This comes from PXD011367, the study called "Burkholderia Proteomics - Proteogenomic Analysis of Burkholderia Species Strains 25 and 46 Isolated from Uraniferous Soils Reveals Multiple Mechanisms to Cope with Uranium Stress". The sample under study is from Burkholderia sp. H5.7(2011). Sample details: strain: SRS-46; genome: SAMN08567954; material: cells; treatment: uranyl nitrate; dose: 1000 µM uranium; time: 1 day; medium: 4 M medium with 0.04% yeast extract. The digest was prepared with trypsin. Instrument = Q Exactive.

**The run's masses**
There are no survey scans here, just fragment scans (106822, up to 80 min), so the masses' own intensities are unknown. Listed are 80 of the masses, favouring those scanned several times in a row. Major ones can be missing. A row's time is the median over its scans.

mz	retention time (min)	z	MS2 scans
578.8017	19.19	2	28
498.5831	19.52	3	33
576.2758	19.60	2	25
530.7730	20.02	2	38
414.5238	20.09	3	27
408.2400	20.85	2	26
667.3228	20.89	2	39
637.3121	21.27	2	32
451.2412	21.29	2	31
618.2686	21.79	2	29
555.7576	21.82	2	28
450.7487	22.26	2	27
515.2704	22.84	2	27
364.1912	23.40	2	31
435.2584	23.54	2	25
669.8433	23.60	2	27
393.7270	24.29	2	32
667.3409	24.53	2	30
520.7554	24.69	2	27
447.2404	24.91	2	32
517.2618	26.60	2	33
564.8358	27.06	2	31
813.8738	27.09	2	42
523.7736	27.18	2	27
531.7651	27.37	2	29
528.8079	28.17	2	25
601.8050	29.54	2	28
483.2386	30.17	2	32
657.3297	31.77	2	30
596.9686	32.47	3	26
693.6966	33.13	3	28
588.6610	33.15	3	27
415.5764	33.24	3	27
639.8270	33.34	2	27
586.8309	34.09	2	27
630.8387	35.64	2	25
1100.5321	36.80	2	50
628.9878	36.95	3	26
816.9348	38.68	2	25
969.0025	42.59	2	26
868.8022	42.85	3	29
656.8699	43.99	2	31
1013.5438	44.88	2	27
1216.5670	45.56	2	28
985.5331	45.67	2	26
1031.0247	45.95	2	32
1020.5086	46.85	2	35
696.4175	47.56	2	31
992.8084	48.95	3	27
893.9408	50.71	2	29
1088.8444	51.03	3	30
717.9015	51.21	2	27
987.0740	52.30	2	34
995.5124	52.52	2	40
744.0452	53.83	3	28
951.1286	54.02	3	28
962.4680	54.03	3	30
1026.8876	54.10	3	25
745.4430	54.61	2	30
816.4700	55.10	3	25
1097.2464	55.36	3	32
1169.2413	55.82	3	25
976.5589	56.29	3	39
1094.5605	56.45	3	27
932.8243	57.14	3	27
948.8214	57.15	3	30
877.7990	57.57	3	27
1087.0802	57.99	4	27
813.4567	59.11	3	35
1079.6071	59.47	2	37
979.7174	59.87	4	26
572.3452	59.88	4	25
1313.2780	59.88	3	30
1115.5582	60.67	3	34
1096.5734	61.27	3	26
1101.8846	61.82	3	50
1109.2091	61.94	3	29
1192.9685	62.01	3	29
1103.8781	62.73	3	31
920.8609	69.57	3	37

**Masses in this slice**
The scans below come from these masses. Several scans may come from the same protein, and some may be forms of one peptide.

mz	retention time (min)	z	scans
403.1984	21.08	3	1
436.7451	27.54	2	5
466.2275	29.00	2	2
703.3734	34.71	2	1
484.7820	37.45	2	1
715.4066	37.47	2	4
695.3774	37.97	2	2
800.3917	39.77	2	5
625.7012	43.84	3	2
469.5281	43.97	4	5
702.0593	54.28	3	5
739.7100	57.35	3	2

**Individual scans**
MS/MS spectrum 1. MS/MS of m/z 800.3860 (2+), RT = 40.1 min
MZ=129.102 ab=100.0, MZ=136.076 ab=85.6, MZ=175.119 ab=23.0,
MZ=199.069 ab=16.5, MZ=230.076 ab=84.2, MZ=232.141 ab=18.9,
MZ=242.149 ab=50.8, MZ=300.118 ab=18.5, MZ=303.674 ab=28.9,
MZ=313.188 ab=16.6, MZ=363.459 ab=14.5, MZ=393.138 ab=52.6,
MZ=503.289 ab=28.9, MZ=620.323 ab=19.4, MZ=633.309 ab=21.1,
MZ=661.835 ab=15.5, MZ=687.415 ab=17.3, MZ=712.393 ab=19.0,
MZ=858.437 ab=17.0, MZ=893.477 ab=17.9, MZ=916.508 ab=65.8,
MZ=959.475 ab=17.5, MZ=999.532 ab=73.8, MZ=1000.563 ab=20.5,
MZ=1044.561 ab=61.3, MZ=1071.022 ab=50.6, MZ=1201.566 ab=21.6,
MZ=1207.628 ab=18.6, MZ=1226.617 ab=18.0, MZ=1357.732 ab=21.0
What each peak is: y1 175.12, y2 232.14, y5 503.29, y7 687.42, y9 916.51, y10 1044.56, y11 1207.63, b2 230.08, b3 393.14, internal IAG 242.15, internal QAL 313.19, imm. Y 136.08
Matches:
* DNYYQTQALSIAGR - probable
From: NAD-glutamate dehydrogenase (WL29_36450, A0A119HA46, Burkholderia ubonensis)

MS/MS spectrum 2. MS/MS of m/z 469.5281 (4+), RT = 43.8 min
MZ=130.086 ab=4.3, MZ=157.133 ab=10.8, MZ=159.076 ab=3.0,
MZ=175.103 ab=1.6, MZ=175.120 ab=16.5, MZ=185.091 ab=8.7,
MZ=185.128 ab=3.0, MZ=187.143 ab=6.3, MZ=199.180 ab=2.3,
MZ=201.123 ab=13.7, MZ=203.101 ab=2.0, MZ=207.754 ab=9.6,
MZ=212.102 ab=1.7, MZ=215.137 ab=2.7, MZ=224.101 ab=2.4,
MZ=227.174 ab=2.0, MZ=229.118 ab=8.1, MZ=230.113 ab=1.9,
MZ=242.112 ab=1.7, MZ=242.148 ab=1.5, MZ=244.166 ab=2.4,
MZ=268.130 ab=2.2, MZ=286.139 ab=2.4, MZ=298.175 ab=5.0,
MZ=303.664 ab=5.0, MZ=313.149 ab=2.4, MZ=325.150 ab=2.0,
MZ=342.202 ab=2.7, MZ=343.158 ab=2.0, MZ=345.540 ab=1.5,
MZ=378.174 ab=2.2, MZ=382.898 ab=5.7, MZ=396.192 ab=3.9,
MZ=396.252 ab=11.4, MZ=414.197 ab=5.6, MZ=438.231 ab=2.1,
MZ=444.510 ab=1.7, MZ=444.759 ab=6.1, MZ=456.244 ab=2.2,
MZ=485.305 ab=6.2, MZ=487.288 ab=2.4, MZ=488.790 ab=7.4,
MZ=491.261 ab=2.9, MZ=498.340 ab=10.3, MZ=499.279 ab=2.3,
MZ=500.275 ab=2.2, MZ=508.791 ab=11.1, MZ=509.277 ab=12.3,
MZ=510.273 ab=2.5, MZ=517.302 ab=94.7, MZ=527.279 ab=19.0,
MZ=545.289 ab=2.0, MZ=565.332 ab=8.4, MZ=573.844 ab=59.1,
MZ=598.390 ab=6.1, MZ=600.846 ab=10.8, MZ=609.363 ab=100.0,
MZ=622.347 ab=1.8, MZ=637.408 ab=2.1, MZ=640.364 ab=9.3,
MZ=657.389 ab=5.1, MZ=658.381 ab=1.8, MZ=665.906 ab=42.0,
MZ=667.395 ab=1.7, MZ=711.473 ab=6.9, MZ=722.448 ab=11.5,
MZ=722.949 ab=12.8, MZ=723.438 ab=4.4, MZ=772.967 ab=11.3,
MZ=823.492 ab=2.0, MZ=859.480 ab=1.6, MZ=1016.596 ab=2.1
What each peak is: y1 175.12, y4 498.34, y6^2 396.25, y8^2 488.79, y9^2 517.30, y10^2 573.84, y10^3 382.90, y11^2 609.36, y12^2 665.91, y13^2 722.45, y14^2 772.97, y15^2 823.49, b3 230.11, b6 545.29, b7 658.38, y5-17 637.41, y7-17^2 444.76, y9-17^2 508.79, y10-17^2 565.33, y11-17^2 600.85, y12-17^2 657.39, b3-18 212.10, b4-18 313.15, b5-18 414.20, b6-18 527.28, b7-18 640.36, internal IA-28 157.13, internal GT 159.08, internal TT-18 185.09, internal IA 185.13, internal TL-28 187.14, internal LI-28 199.18, internal TT 203.10, internal TL 215.14, internal LI 227.17, internal ALG 242.15, y13^2+i 722.95
Matches:
* AGTTTLIALGANHRPILR - confident
From: Fimbrial protein (CO711_31175, A0A102SZW3, Burkholderia cepacia)
Apparently also in the isolation window: DLLLGIAPK, charge 2, m/z 470.30; its peaks: b2 229.12, y2 244.17, b3 342.20, y5 485.31, y6 598.39, y7 711.47

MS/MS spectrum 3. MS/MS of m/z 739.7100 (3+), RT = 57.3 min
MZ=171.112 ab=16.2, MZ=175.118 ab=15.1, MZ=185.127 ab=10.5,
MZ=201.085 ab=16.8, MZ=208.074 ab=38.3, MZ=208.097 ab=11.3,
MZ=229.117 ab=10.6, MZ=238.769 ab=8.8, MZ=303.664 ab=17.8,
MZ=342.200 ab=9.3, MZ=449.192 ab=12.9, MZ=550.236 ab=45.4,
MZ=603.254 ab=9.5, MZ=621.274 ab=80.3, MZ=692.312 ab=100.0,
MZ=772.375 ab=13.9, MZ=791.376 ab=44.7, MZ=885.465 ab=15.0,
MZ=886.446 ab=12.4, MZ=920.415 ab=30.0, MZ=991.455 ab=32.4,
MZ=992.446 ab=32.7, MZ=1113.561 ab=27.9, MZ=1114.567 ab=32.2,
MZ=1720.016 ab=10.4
What each peak is: y1 175.12, y3 449.19, y4 550.24, y5 621.27, y6 692.31, y7 791.38, y8 920.42, y9 991.46, b2 171.11, b9 772.38, b10 885.47, b12 1113.56, y5-18 603.25, internal AL 185.13, internal AE 201.09, internal DI 229.12, internal LLD 342.20, b12+i 1114.57
Matches:
* VASGDISAALLDIAEVAATC[+57.0215]NR - confident
From: NAD-glutamate dehydrogenase (WL29_36450, A0A119HA46, Burkholderia ubonensis)

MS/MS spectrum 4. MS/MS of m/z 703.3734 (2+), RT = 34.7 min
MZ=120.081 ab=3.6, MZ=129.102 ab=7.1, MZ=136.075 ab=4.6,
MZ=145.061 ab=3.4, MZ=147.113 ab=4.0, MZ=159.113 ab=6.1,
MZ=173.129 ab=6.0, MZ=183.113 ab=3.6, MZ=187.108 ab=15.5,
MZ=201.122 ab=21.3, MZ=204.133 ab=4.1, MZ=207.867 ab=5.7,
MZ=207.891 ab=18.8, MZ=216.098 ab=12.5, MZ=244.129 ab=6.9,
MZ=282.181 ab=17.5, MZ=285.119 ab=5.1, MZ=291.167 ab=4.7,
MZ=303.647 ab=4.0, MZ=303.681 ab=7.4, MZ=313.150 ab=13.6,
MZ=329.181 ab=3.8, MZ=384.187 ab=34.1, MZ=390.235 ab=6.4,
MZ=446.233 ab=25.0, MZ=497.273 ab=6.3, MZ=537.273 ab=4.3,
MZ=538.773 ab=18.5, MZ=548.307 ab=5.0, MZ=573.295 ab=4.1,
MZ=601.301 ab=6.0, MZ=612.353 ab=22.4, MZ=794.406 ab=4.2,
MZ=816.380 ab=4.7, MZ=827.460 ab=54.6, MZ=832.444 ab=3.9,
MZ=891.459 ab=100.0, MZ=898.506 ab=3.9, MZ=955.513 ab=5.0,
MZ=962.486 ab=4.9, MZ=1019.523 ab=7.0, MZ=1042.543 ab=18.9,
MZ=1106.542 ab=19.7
What each peak is: y1 147.11, y2 204.13, y3 291.17, y4 390.24, y5 537.27, y8 794.41, y9 891.46, y9^2 446.23, y10 962.49, y11 1019.52, y12 1106.54, b2 201.12, y1-18 129.10, y2-17 187.11, y9-64 827.46, y11-64 955.51, b2-18 183.11, b3-18 282.18, b6-18 497.27, a2 173.13, internal SG 145.06, internal SGA 216.10, internal VSG 244.13, internal SGAP 313.15, internal PGSLM[+15.9949]V 601.30
Matches:
* LSVSGAPGSLM[+15.9949]VSGK - confident
From: Fimbrial protein (CO711_31175, A0A102SZW3, Burkholderia cepacia)

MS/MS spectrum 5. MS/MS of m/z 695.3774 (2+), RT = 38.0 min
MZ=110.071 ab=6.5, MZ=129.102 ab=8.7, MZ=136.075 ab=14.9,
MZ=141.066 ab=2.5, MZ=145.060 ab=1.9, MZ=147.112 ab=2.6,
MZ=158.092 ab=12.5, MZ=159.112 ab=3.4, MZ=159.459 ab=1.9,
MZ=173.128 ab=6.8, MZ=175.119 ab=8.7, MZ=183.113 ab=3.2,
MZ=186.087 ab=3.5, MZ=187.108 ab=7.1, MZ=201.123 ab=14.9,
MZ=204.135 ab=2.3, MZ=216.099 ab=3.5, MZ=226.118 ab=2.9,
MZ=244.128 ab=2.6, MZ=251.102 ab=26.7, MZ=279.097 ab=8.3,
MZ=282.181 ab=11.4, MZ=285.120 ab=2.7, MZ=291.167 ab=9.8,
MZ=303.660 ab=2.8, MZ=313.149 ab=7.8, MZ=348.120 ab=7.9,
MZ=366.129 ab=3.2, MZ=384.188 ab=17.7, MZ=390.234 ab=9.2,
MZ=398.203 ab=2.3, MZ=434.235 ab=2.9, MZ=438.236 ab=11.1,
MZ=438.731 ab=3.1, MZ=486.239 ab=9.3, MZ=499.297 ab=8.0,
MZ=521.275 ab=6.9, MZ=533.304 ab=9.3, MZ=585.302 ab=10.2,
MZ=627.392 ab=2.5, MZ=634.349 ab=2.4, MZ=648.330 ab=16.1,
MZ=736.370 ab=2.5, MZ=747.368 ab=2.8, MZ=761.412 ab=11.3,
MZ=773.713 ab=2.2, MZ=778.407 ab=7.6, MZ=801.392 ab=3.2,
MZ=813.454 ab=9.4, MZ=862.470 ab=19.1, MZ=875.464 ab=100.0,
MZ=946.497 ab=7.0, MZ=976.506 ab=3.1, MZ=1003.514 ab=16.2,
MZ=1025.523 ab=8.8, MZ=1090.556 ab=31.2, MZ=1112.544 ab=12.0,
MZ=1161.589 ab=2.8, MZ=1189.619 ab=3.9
Relative to scan 4, the neutral mass is about 15.99 Da lighter. The peaks in common include scan 4's b2, y1, y2, y3 and y4. Shifted by that mass, divided by the ion's charge: scan 4's y5 to 521.28, y8 to 778.41, y9 to 875.46, y9^2 to 438.24, y10 to 946.50.
What each peak is: y1 147.11, y2 204.14, y3 291.17, y4 390.23, y5 521.28, y6 634.35, y8 778.41, y9 875.46, y9^2 438.24, y10 946.50, y11 1003.51, y12 1090.56, y13 1189.62, b2 201.12, y1-18 129.10, y2-17 187.11, b2-18 183.11, b3-18 282.18, a2 173.13, internal SG 145.06, internal SGA 216.10, internal GAP 226.12, internal VSG 244.13, internal SGAP 313.15, internal PGSLM 486.24, internal PGSLMV 585.30
Matches:
* LSVSGAPGSLMVSGK - confident
From: Fimbrial protein (CO711_31175, A0A102SZW3, Burkholderia cepacia)

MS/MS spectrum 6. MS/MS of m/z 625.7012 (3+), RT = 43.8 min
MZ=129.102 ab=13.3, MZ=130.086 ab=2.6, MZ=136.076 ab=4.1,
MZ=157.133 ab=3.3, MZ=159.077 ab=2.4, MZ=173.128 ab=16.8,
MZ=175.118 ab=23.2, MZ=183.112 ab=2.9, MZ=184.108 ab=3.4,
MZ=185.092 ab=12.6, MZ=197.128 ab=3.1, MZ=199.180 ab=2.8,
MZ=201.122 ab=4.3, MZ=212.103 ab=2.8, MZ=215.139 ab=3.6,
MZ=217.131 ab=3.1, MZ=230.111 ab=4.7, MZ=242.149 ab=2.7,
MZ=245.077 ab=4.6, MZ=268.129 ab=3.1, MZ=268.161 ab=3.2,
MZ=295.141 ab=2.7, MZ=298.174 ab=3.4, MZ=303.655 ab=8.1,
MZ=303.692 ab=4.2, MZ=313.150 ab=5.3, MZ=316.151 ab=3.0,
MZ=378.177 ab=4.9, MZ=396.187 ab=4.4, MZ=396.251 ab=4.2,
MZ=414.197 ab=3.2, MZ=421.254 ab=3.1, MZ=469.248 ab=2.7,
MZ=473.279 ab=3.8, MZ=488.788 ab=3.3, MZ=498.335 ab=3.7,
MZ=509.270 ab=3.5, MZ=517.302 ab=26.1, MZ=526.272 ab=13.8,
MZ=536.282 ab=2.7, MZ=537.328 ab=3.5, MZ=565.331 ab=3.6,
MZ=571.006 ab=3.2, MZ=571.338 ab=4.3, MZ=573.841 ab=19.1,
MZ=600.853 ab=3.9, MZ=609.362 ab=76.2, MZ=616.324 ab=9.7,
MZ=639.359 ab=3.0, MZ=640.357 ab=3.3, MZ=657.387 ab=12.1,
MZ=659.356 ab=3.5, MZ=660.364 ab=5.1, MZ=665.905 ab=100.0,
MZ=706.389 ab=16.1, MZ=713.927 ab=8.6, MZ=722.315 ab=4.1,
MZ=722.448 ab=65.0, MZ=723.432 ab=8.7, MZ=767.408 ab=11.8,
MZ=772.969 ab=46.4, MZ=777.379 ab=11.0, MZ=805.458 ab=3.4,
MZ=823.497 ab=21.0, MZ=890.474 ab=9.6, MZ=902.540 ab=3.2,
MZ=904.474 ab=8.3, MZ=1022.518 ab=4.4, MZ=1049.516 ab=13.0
The same neutral mass as scan 2, at another charge and at about the same time. The peaks in common include that scan's y8^2, y9^2, y10^2, y11^2, y12^2, y13^2, y14^2 and y15^2.
What each peak is: y1 175.12, y4 498.34, y6^2 396.25, y8^2 488.79, y9^2 517.30, y10^2 573.84, y11^2 609.36, y12^2 665.91, y13^2 722.45, y14^2 772.97, y15^2 823.50, y17^2 902.54, b3 230.11, y10-17^2 565.33, y11-17^2 600.85, y12-17^2 657.39, y13-17^2 713.93, b3-18 212.10, b4-18 313.15, b5-18 414.20, b7-18 640.36, internal GT 159.08, internal TL-18 197.13, internal TL 215.14, internal ALG 242.15
Matches:
* AGTTTLIALGANHRPILR - confident
From: Fimbrial protein (CO711_31175, A0A102SZW3, Burkholderia cepacia)

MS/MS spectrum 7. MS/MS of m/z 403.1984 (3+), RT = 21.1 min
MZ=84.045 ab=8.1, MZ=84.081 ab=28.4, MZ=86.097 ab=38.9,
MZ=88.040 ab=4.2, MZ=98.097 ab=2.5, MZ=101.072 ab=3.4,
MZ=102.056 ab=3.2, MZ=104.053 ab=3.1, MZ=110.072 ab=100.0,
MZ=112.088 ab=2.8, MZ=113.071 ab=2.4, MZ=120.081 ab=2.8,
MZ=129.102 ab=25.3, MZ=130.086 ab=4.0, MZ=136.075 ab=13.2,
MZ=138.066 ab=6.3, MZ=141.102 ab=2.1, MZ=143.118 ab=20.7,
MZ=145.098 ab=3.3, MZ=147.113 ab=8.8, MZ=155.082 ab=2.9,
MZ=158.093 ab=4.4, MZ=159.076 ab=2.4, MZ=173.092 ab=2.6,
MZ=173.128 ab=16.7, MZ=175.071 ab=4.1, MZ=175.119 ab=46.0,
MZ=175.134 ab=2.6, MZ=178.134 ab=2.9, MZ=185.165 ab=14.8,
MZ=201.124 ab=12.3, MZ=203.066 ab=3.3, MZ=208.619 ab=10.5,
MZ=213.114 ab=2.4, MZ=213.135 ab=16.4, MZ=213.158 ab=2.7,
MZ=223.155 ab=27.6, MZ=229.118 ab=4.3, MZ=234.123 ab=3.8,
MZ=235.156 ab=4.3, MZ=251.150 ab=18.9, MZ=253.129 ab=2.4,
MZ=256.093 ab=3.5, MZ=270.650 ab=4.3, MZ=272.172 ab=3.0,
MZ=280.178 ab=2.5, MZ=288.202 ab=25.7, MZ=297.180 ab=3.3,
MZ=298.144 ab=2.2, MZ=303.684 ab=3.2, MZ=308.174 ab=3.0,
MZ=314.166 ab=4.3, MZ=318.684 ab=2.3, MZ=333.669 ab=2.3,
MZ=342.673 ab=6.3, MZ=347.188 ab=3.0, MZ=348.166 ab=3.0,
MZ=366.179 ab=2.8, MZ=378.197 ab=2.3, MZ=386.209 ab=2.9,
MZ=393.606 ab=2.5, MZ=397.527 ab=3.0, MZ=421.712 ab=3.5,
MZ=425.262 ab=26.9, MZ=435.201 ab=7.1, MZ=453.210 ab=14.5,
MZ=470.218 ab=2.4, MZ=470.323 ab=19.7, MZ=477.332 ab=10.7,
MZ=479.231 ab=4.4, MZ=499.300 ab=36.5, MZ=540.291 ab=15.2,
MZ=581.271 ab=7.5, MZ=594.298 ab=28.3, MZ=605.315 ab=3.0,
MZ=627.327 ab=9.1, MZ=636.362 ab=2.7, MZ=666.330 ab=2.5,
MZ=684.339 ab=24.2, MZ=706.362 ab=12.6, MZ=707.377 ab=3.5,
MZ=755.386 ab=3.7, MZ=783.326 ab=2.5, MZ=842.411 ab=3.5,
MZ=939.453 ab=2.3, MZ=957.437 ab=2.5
What each peak is: y1 175.12, y2 288.20, y3 425.26, y3^2 213.14, y4 540.29, y4^2 270.65, y5 627.33, y5^2 314.17, y6 684.34, y6^2 342.67, y7 755.39, y7^2 378.20, y8 842.41, y8^2 421.71, y9 957.44, y9^2 479.23, b2 251.15, b3 366.18, b4 453.21, b6 581.27, b8 783.33, y1-17 158.09, y6-18 666.33, y6-18^2 333.67, y9-18^2 470.22, b3-18 348.17, b4-18 435.20, a2 223.16, precursor-17^3 397.53, internal SA 159.08, internal DS-28 175.07, internal LD-28 201.12, internal DS 203.07, internal LD 229.12, imm. L/I 86.10, imm. D 88.04, imm. H 110.07, imm. R-17 112.09
Matches:
* HLDSAGSDHIR - confident
From: Isovaleryl-CoA dehydrogenase, mitochondrial (C5615_07430, A0A2S8IZF7, Burkholderia cepacia)

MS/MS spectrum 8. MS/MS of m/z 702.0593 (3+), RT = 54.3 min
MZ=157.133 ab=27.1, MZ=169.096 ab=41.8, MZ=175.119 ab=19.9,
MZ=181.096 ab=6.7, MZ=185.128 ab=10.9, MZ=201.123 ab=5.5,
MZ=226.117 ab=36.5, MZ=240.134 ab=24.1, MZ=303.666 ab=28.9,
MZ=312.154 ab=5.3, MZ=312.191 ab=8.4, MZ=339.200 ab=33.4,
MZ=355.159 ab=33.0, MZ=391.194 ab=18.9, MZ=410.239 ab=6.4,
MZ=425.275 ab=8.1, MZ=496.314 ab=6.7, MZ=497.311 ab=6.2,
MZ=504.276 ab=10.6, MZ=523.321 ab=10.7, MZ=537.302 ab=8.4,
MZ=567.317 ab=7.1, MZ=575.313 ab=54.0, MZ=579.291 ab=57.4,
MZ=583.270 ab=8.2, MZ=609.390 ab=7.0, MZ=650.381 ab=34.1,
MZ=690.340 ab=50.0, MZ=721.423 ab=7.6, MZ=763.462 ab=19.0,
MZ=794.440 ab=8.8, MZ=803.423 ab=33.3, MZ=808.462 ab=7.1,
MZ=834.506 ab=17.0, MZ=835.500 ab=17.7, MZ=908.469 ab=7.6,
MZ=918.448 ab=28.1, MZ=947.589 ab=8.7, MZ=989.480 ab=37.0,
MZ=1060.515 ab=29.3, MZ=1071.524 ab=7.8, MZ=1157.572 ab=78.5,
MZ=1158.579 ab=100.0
What each peak is: y1 175.12, y3 391.19, y4 504.28, y5 575.31, y6 690.34, y7 803.42, y8 918.45, b2 185.13, b4 410.24, b5 523.32, a2 157.13, internal PQL 339.20
Matches:
* LAPQLPALLPATDLDALSER - confident
From: NAD-glutamate dehydrogenase (WL29_36450, A0A119HA46, Burkholderia ubonensis)

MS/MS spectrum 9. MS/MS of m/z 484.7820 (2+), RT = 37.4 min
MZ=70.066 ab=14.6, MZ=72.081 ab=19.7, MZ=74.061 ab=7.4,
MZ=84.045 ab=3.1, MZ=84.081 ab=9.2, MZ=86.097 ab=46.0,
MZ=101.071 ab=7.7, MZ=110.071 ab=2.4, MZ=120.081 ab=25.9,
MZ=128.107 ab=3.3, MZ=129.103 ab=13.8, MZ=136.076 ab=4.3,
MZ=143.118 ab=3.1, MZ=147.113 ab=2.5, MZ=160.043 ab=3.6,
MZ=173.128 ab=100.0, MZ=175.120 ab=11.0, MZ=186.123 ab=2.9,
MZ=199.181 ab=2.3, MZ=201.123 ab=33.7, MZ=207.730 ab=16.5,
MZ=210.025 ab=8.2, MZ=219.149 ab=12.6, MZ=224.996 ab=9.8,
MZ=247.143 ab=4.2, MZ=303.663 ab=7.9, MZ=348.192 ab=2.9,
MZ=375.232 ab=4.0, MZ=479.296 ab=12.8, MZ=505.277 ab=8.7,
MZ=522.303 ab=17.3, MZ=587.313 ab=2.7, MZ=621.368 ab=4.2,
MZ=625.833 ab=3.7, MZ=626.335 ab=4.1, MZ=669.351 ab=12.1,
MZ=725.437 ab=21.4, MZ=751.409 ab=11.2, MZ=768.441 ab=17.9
What each peak is: y1 147.11, y3 375.23, y4 522.30, y5 621.37, y6 768.44, b2 201.12, b3 348.19, y1-18 129.10, y4-17 505.28, y6-17 751.41, a1 74.06, a2 173.13, internal VF-28 219.15, internal VF 247.14, imm. V 72.08, imm. K-17 84.08, imm. F 120.08
Matches:
* TVFVFGK[+43.0058]K - probable
From: Fimbrial protein (CO711_31175, A0A102SZW3, Burkholderia cepacia)

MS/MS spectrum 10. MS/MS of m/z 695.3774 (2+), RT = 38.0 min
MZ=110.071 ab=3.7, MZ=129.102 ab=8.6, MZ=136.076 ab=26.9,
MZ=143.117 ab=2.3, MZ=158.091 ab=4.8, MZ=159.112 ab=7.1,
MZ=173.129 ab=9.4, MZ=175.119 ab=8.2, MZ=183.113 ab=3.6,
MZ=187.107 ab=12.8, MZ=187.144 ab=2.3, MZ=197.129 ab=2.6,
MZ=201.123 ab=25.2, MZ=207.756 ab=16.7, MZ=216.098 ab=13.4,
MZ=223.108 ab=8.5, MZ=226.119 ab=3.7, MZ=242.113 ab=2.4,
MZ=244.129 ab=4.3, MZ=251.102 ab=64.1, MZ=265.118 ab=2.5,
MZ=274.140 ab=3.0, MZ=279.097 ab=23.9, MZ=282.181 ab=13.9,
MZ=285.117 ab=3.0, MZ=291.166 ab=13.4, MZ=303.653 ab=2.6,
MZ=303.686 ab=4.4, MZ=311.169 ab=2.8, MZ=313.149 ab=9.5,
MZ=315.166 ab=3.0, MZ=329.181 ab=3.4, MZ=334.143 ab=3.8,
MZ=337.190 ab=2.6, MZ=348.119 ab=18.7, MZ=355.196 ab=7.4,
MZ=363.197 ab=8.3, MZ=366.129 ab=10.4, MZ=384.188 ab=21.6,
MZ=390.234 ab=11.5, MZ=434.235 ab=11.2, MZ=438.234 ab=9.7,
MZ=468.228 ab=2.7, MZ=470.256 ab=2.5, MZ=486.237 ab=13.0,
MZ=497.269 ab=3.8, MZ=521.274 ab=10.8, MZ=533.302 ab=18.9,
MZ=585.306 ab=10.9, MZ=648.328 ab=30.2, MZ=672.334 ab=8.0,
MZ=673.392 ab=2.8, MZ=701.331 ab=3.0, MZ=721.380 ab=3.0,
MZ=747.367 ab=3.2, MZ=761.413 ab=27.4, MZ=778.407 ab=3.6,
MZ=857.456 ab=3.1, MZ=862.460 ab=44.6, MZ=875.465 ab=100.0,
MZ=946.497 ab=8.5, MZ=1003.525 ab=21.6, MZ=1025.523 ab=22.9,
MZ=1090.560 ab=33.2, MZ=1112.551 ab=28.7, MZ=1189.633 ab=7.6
Same precursor as scan 5 and at about the same time. The peaks in common include that scan's y5, y8, y9, y9^2, y10, y11, y12 and y13.
What each peak is: y3 291.17, y4 390.23, y5 521.27, y7 721.38, y8 778.41, y9 875.47, y9^2 438.23, y10 946.50, y11 1003.53, y12 1090.56, y13 1189.63, b2 201.12, y1-18 129.10, y2-17 187.11, y3-17 274.14, y9-18 857.46, b2-18 183.11, b3-18 282.18, b6-18 497.27, a2 173.13, internal SGA 216.10, internal GAP 226.12, internal PGS 242.11, internal VSG 244.13, internal SGAP 313.15, internal VSGA 315.17, internal PGSL 355.20, internal PGSLM 486.24, internal PGSLMV 585.31
Matches:
* LSVSGAPGSLMVSGK - confident
From: Fimbrial protein (CO711_31175, A0A102SZW3, Burkholderia cepacia)

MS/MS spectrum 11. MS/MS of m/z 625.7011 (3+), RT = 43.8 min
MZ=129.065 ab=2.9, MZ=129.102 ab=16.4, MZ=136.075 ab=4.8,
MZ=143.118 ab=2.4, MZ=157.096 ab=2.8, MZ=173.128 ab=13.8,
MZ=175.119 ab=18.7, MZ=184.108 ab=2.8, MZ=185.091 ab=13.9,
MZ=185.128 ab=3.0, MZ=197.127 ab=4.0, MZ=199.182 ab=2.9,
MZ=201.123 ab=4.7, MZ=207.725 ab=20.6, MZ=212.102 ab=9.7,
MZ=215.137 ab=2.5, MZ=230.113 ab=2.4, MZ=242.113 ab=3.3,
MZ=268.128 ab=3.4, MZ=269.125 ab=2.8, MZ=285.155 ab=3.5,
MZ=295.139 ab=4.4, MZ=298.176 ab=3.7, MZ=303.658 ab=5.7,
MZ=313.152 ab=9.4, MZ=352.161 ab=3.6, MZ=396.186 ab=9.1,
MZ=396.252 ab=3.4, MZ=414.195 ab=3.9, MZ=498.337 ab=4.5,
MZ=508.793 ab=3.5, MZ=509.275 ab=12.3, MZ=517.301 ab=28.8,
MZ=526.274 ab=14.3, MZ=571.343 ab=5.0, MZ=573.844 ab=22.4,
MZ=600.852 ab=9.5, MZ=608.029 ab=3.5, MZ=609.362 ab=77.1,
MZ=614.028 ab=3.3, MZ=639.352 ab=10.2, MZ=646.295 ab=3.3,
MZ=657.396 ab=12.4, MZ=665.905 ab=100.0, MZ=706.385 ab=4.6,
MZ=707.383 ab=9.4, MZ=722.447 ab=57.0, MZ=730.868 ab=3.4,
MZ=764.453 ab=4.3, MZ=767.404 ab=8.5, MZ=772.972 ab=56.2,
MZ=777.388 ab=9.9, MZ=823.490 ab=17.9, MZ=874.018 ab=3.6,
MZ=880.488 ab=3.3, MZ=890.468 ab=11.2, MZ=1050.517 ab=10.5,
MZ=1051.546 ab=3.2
The same precursor as scan 6 and at about the same time. Recurring here: that scan's y6^2, y9^2, y10^2, y11^2, y12^2, y13^2, y14^2 and y15^2.
What each peak is: y1 175.12, y4 498.34, y6^2 396.25, y9^2 517.30, y10^2 573.84, y11^2 609.36, y12^2 665.91, y13^2 722.45, y14^2 772.97, y15^2 823.49, y16^2 874.02, b2 129.07, b3 230.11, y9-17^2 508.79, y11-17^2 600.85, y12-17^2 657.40, y14-17^2 764.45, b3-18 212.10, b4-18 313.15, b5-18 414.20, internal IA 185.13, internal TL-18 197.13, internal TL 215.14
Matches:
* AGTTTLIALGANHRPILR - confident
From: Fimbrial protein (CO711_31175, A0A102SZW3, Burkholderia cepacia)

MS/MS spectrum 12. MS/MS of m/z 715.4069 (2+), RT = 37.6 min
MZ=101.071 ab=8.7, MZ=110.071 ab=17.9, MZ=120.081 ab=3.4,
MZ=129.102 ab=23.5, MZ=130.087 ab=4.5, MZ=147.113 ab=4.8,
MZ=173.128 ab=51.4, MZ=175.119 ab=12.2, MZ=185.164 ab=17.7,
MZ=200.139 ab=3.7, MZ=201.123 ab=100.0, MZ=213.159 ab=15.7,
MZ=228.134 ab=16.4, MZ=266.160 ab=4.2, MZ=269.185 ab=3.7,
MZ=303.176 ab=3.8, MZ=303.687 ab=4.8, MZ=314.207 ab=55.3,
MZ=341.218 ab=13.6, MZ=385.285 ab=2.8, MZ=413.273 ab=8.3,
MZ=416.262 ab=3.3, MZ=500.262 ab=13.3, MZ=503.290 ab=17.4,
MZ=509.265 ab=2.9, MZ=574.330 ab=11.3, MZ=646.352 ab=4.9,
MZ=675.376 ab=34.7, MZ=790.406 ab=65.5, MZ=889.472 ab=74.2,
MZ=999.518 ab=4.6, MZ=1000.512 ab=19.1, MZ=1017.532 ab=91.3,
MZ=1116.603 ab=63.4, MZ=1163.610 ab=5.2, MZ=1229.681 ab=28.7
What each peak is: y4 416.26, y5 503.29, y6 574.33, y7 675.38, y8 790.41, y9 889.47, y10 1017.53, y11 1116.60, y12 1229.68, b2 201.12, b3 314.21, b4 413.27, y10-18 999.52, y10-17 1000.51, a2 173.13, a4 385.29, imm. Q 101.07
Matches:
* TVIVQVDTASLQGV - confident
From: Fimbrial protein (CO711_31175, A0A102SZW3, Burkholderia cepacia)

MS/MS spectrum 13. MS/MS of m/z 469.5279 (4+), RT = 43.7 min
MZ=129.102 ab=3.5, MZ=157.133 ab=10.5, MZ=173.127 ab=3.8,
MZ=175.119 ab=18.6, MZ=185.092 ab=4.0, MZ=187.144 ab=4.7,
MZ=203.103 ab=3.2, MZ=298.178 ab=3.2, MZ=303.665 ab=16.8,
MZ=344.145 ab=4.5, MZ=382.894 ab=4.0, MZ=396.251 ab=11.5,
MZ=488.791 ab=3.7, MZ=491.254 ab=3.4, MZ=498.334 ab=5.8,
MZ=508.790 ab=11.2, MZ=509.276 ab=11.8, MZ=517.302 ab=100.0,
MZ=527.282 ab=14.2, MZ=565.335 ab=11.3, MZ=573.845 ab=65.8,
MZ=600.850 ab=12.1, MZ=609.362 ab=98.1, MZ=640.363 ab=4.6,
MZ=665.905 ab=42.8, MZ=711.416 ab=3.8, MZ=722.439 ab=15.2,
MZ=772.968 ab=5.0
Same neutral mass as scan 6, in a different charge state and at about the same time. The peaks in common include scan 6's y6^2, y8^2, y9^2, y10^2, y11^2, y12^2, y13^2 and y14^2.
What each peak is: y1 175.12, y4 498.33, y6^2 396.25, y8^2 488.79, y9^2 517.30, y10^2 573.85, y10^3 382.89, y11^2 609.36, y12^2 665.91, y13^2 722.44, y14^2 772.97, y9-17^2 508.79, y10-17^2 565.34, y11-17^2 600.85, b6-18 527.28, b7-18 640.36, internal TT-18 185.09, internal TT 203.10
Matches:
* AGTTTLIALGANHRPILR - confident
From: Fimbrial protein (CO711_31175, A0A102SZW3, Burkholderia cepacia)

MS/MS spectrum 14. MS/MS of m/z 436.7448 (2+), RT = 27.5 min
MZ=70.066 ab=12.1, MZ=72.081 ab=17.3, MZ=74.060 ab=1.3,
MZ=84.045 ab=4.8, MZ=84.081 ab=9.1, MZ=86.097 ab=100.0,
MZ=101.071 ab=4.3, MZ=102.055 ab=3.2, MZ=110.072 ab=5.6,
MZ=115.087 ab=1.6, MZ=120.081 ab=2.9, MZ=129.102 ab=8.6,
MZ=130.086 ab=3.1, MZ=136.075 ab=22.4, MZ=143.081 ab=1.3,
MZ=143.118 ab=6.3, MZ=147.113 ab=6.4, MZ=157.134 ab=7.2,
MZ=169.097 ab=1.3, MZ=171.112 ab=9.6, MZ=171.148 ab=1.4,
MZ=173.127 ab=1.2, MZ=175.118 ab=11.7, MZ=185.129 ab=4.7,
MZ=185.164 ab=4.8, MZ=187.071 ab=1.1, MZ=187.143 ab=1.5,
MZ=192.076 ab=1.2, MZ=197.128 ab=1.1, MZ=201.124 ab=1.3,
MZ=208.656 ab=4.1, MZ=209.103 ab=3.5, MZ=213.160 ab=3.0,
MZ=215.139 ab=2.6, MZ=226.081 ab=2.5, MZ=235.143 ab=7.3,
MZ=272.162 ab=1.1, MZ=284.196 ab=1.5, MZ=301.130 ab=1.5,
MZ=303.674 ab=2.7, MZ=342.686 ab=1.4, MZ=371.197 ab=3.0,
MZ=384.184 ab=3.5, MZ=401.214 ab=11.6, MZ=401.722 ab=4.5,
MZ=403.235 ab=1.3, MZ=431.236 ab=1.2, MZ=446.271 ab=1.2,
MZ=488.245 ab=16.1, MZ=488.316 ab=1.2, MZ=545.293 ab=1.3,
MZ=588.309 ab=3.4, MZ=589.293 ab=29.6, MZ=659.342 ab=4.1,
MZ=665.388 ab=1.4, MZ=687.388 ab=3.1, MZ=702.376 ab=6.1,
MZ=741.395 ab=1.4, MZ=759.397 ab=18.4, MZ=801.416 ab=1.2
What each peak is: y1 175.12, y3 401.21, y4 488.25, y5 589.29, y6 702.38, y7 759.40, b2 171.11, b3 284.20, y3-17 384.18, y6-18^2 342.69, y7-18^2 371.20, a2 143.12, internal LT-28 187.14, internal LT-18 197.13, internal LT 215.14, internal GLT 272.16, imm. P 70.07, imm. T 74.06, imm. E-18 84.05, imm. L/I 86.10, imm. E 102.06
Matches:
* LGLTSPER - confident
From: NAD-glutamate dehydrogenase (WL29_36450, A0A119HA46, Burkholderia ubonensis)

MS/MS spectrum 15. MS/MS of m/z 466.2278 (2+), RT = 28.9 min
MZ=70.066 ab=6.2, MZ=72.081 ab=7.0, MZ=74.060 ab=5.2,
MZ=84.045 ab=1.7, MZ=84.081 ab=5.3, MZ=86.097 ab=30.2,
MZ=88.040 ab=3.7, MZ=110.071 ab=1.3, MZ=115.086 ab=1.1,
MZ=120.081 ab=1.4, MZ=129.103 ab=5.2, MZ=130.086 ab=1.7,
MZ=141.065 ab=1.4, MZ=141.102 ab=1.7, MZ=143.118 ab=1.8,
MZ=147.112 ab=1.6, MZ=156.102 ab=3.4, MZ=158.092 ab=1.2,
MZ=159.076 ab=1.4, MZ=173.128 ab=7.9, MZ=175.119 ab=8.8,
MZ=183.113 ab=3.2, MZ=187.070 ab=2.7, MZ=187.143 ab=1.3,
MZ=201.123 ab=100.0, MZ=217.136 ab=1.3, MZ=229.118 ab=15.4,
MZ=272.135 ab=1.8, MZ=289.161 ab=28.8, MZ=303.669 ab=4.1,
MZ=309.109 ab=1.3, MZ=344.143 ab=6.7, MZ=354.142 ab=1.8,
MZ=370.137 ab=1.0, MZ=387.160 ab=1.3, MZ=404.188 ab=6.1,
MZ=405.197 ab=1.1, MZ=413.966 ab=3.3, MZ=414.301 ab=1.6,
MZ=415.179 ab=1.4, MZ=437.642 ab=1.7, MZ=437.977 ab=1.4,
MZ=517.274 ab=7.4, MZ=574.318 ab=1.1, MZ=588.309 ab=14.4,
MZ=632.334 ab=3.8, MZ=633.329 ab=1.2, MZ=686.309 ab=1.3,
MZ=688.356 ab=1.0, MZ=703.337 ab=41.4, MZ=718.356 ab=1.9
What each peak is: y1 175.12, y2 289.16, y3 404.19, y4 517.27, y5 588.31, y6 703.34, b2 229.12, b3 344.14, b4 415.18, y1-17 158.09, y2-17 272.14, y3-17 387.16, y6-17 686.31, a1 88.04, a2 201.12, internal DA-28 159.08, internal DA 187.07, imm. L/I 86.10
Matches:
* DIDALDNR - confident
From: NAD-glutamate dehydrogenase (WL29_36450, A0A119HA46, Burkholderia ubonensis)

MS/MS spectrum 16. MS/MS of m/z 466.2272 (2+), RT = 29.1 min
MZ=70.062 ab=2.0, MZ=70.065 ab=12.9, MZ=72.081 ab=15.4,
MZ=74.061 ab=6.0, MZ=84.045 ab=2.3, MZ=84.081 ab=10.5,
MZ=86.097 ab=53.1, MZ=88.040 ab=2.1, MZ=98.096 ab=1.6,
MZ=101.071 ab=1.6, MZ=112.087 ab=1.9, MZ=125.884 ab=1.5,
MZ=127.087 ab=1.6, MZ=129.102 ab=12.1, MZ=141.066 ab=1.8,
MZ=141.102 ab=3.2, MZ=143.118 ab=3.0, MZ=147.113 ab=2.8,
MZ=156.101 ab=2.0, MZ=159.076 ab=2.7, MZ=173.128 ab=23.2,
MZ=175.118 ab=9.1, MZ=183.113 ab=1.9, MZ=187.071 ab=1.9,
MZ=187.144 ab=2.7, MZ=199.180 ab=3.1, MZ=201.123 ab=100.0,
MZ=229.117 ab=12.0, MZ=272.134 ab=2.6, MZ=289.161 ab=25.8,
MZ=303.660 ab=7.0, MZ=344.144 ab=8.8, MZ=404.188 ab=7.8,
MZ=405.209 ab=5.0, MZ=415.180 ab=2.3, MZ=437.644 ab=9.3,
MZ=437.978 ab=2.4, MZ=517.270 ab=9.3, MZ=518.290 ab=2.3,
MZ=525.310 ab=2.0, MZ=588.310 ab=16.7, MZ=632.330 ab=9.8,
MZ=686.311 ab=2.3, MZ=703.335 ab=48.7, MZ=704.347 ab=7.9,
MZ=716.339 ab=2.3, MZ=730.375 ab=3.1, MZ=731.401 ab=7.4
The same precursor as scan 15 and at about the same time. The peaks in common include scan 15's b3, b4, y1, y2, y3, y4, y5 and y6.
What each peak is: y1 175.12, y2 289.16, y3 404.19, y4 517.27, y5 588.31, y6 703.34, b2 229.12, b3 344.14, b4 415.18, y2-17 272.13, y6-17 686.31, a1 88.04, a2 201.12, internal DA-28 159.08, internal DA 187.07, imm. L/I 86.10, imm. R-17 112.09
Matches:
* DIDALDNR - confident
From: NAD-glutamate dehydrogenase (WL29_36450, A0A119HA46, Burkholderia ubonensis)

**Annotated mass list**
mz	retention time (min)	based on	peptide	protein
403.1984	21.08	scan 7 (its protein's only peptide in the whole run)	HLDSAGSDHIR	Isovaleryl-CoA dehydrogenase, mitochondrial (A0A2S8IZF7) (rests on one peptide)
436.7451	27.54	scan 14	LGLTSPER	NAD-glutamate dehydrogenase (A0A119HA46)
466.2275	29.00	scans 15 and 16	DIDALDNR	NAD-glutamate dehydrogenase (A0A119HA46)
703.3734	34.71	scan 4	LSVSGAPGSLM[+15.9949]VSGK	Fimbrial protein (A0A102SZW3)
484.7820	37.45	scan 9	TVFVFGK[+43.0058]K	Fimbrial protein (A0A102SZW3)
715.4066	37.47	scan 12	TVIVQVDTASLQGV	Fimbrial protein (A0A102SZW3)
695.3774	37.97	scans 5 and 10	LSVSGAPGSLMVSGK	Fimbrial protein (A0A102SZW3)
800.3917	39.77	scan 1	DNYYQTQALSIAGR	NAD-glutamate dehydrogenase (A0A119HA46)
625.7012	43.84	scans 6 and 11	AGTTTLIALGANHRPILR	Fimbrial protein (A0A102SZW3)
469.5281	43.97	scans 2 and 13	AGTTTLIALGANHRPILR	Fimbrial protein (A0A102SZW3)
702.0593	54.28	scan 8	LAPQLPALLPATDLDALSER	NAD-glutamate dehydrogenase (A0A119HA46)
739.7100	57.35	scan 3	VASGDISAALLDIAEVAATC[+57.0215]NR	NAD-glutamate dehydrogenase (A0A119HA46)

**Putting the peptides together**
- Scans 1, 3, 8, 14, 15 and 16: 5 peptides of NAD-glutamate dehydrogenase (WL29_36450, A0A119HA46, Burkholderia ubonensis). These scans cover residues 1212-1225, 1268-1275, 1381-1388, 1440-1459 and 1476-1497 of its 1613 residues.
- Scans 2, 4, 5, 6, 9, 10, 11, 12 and 13: 4 peptides of Fimbrial protein (CO711_31175, A0A102SZW3, Burkholderia cepacia). These scans cover residues 72-97, 99-112 and 122-136 of its 460 residues.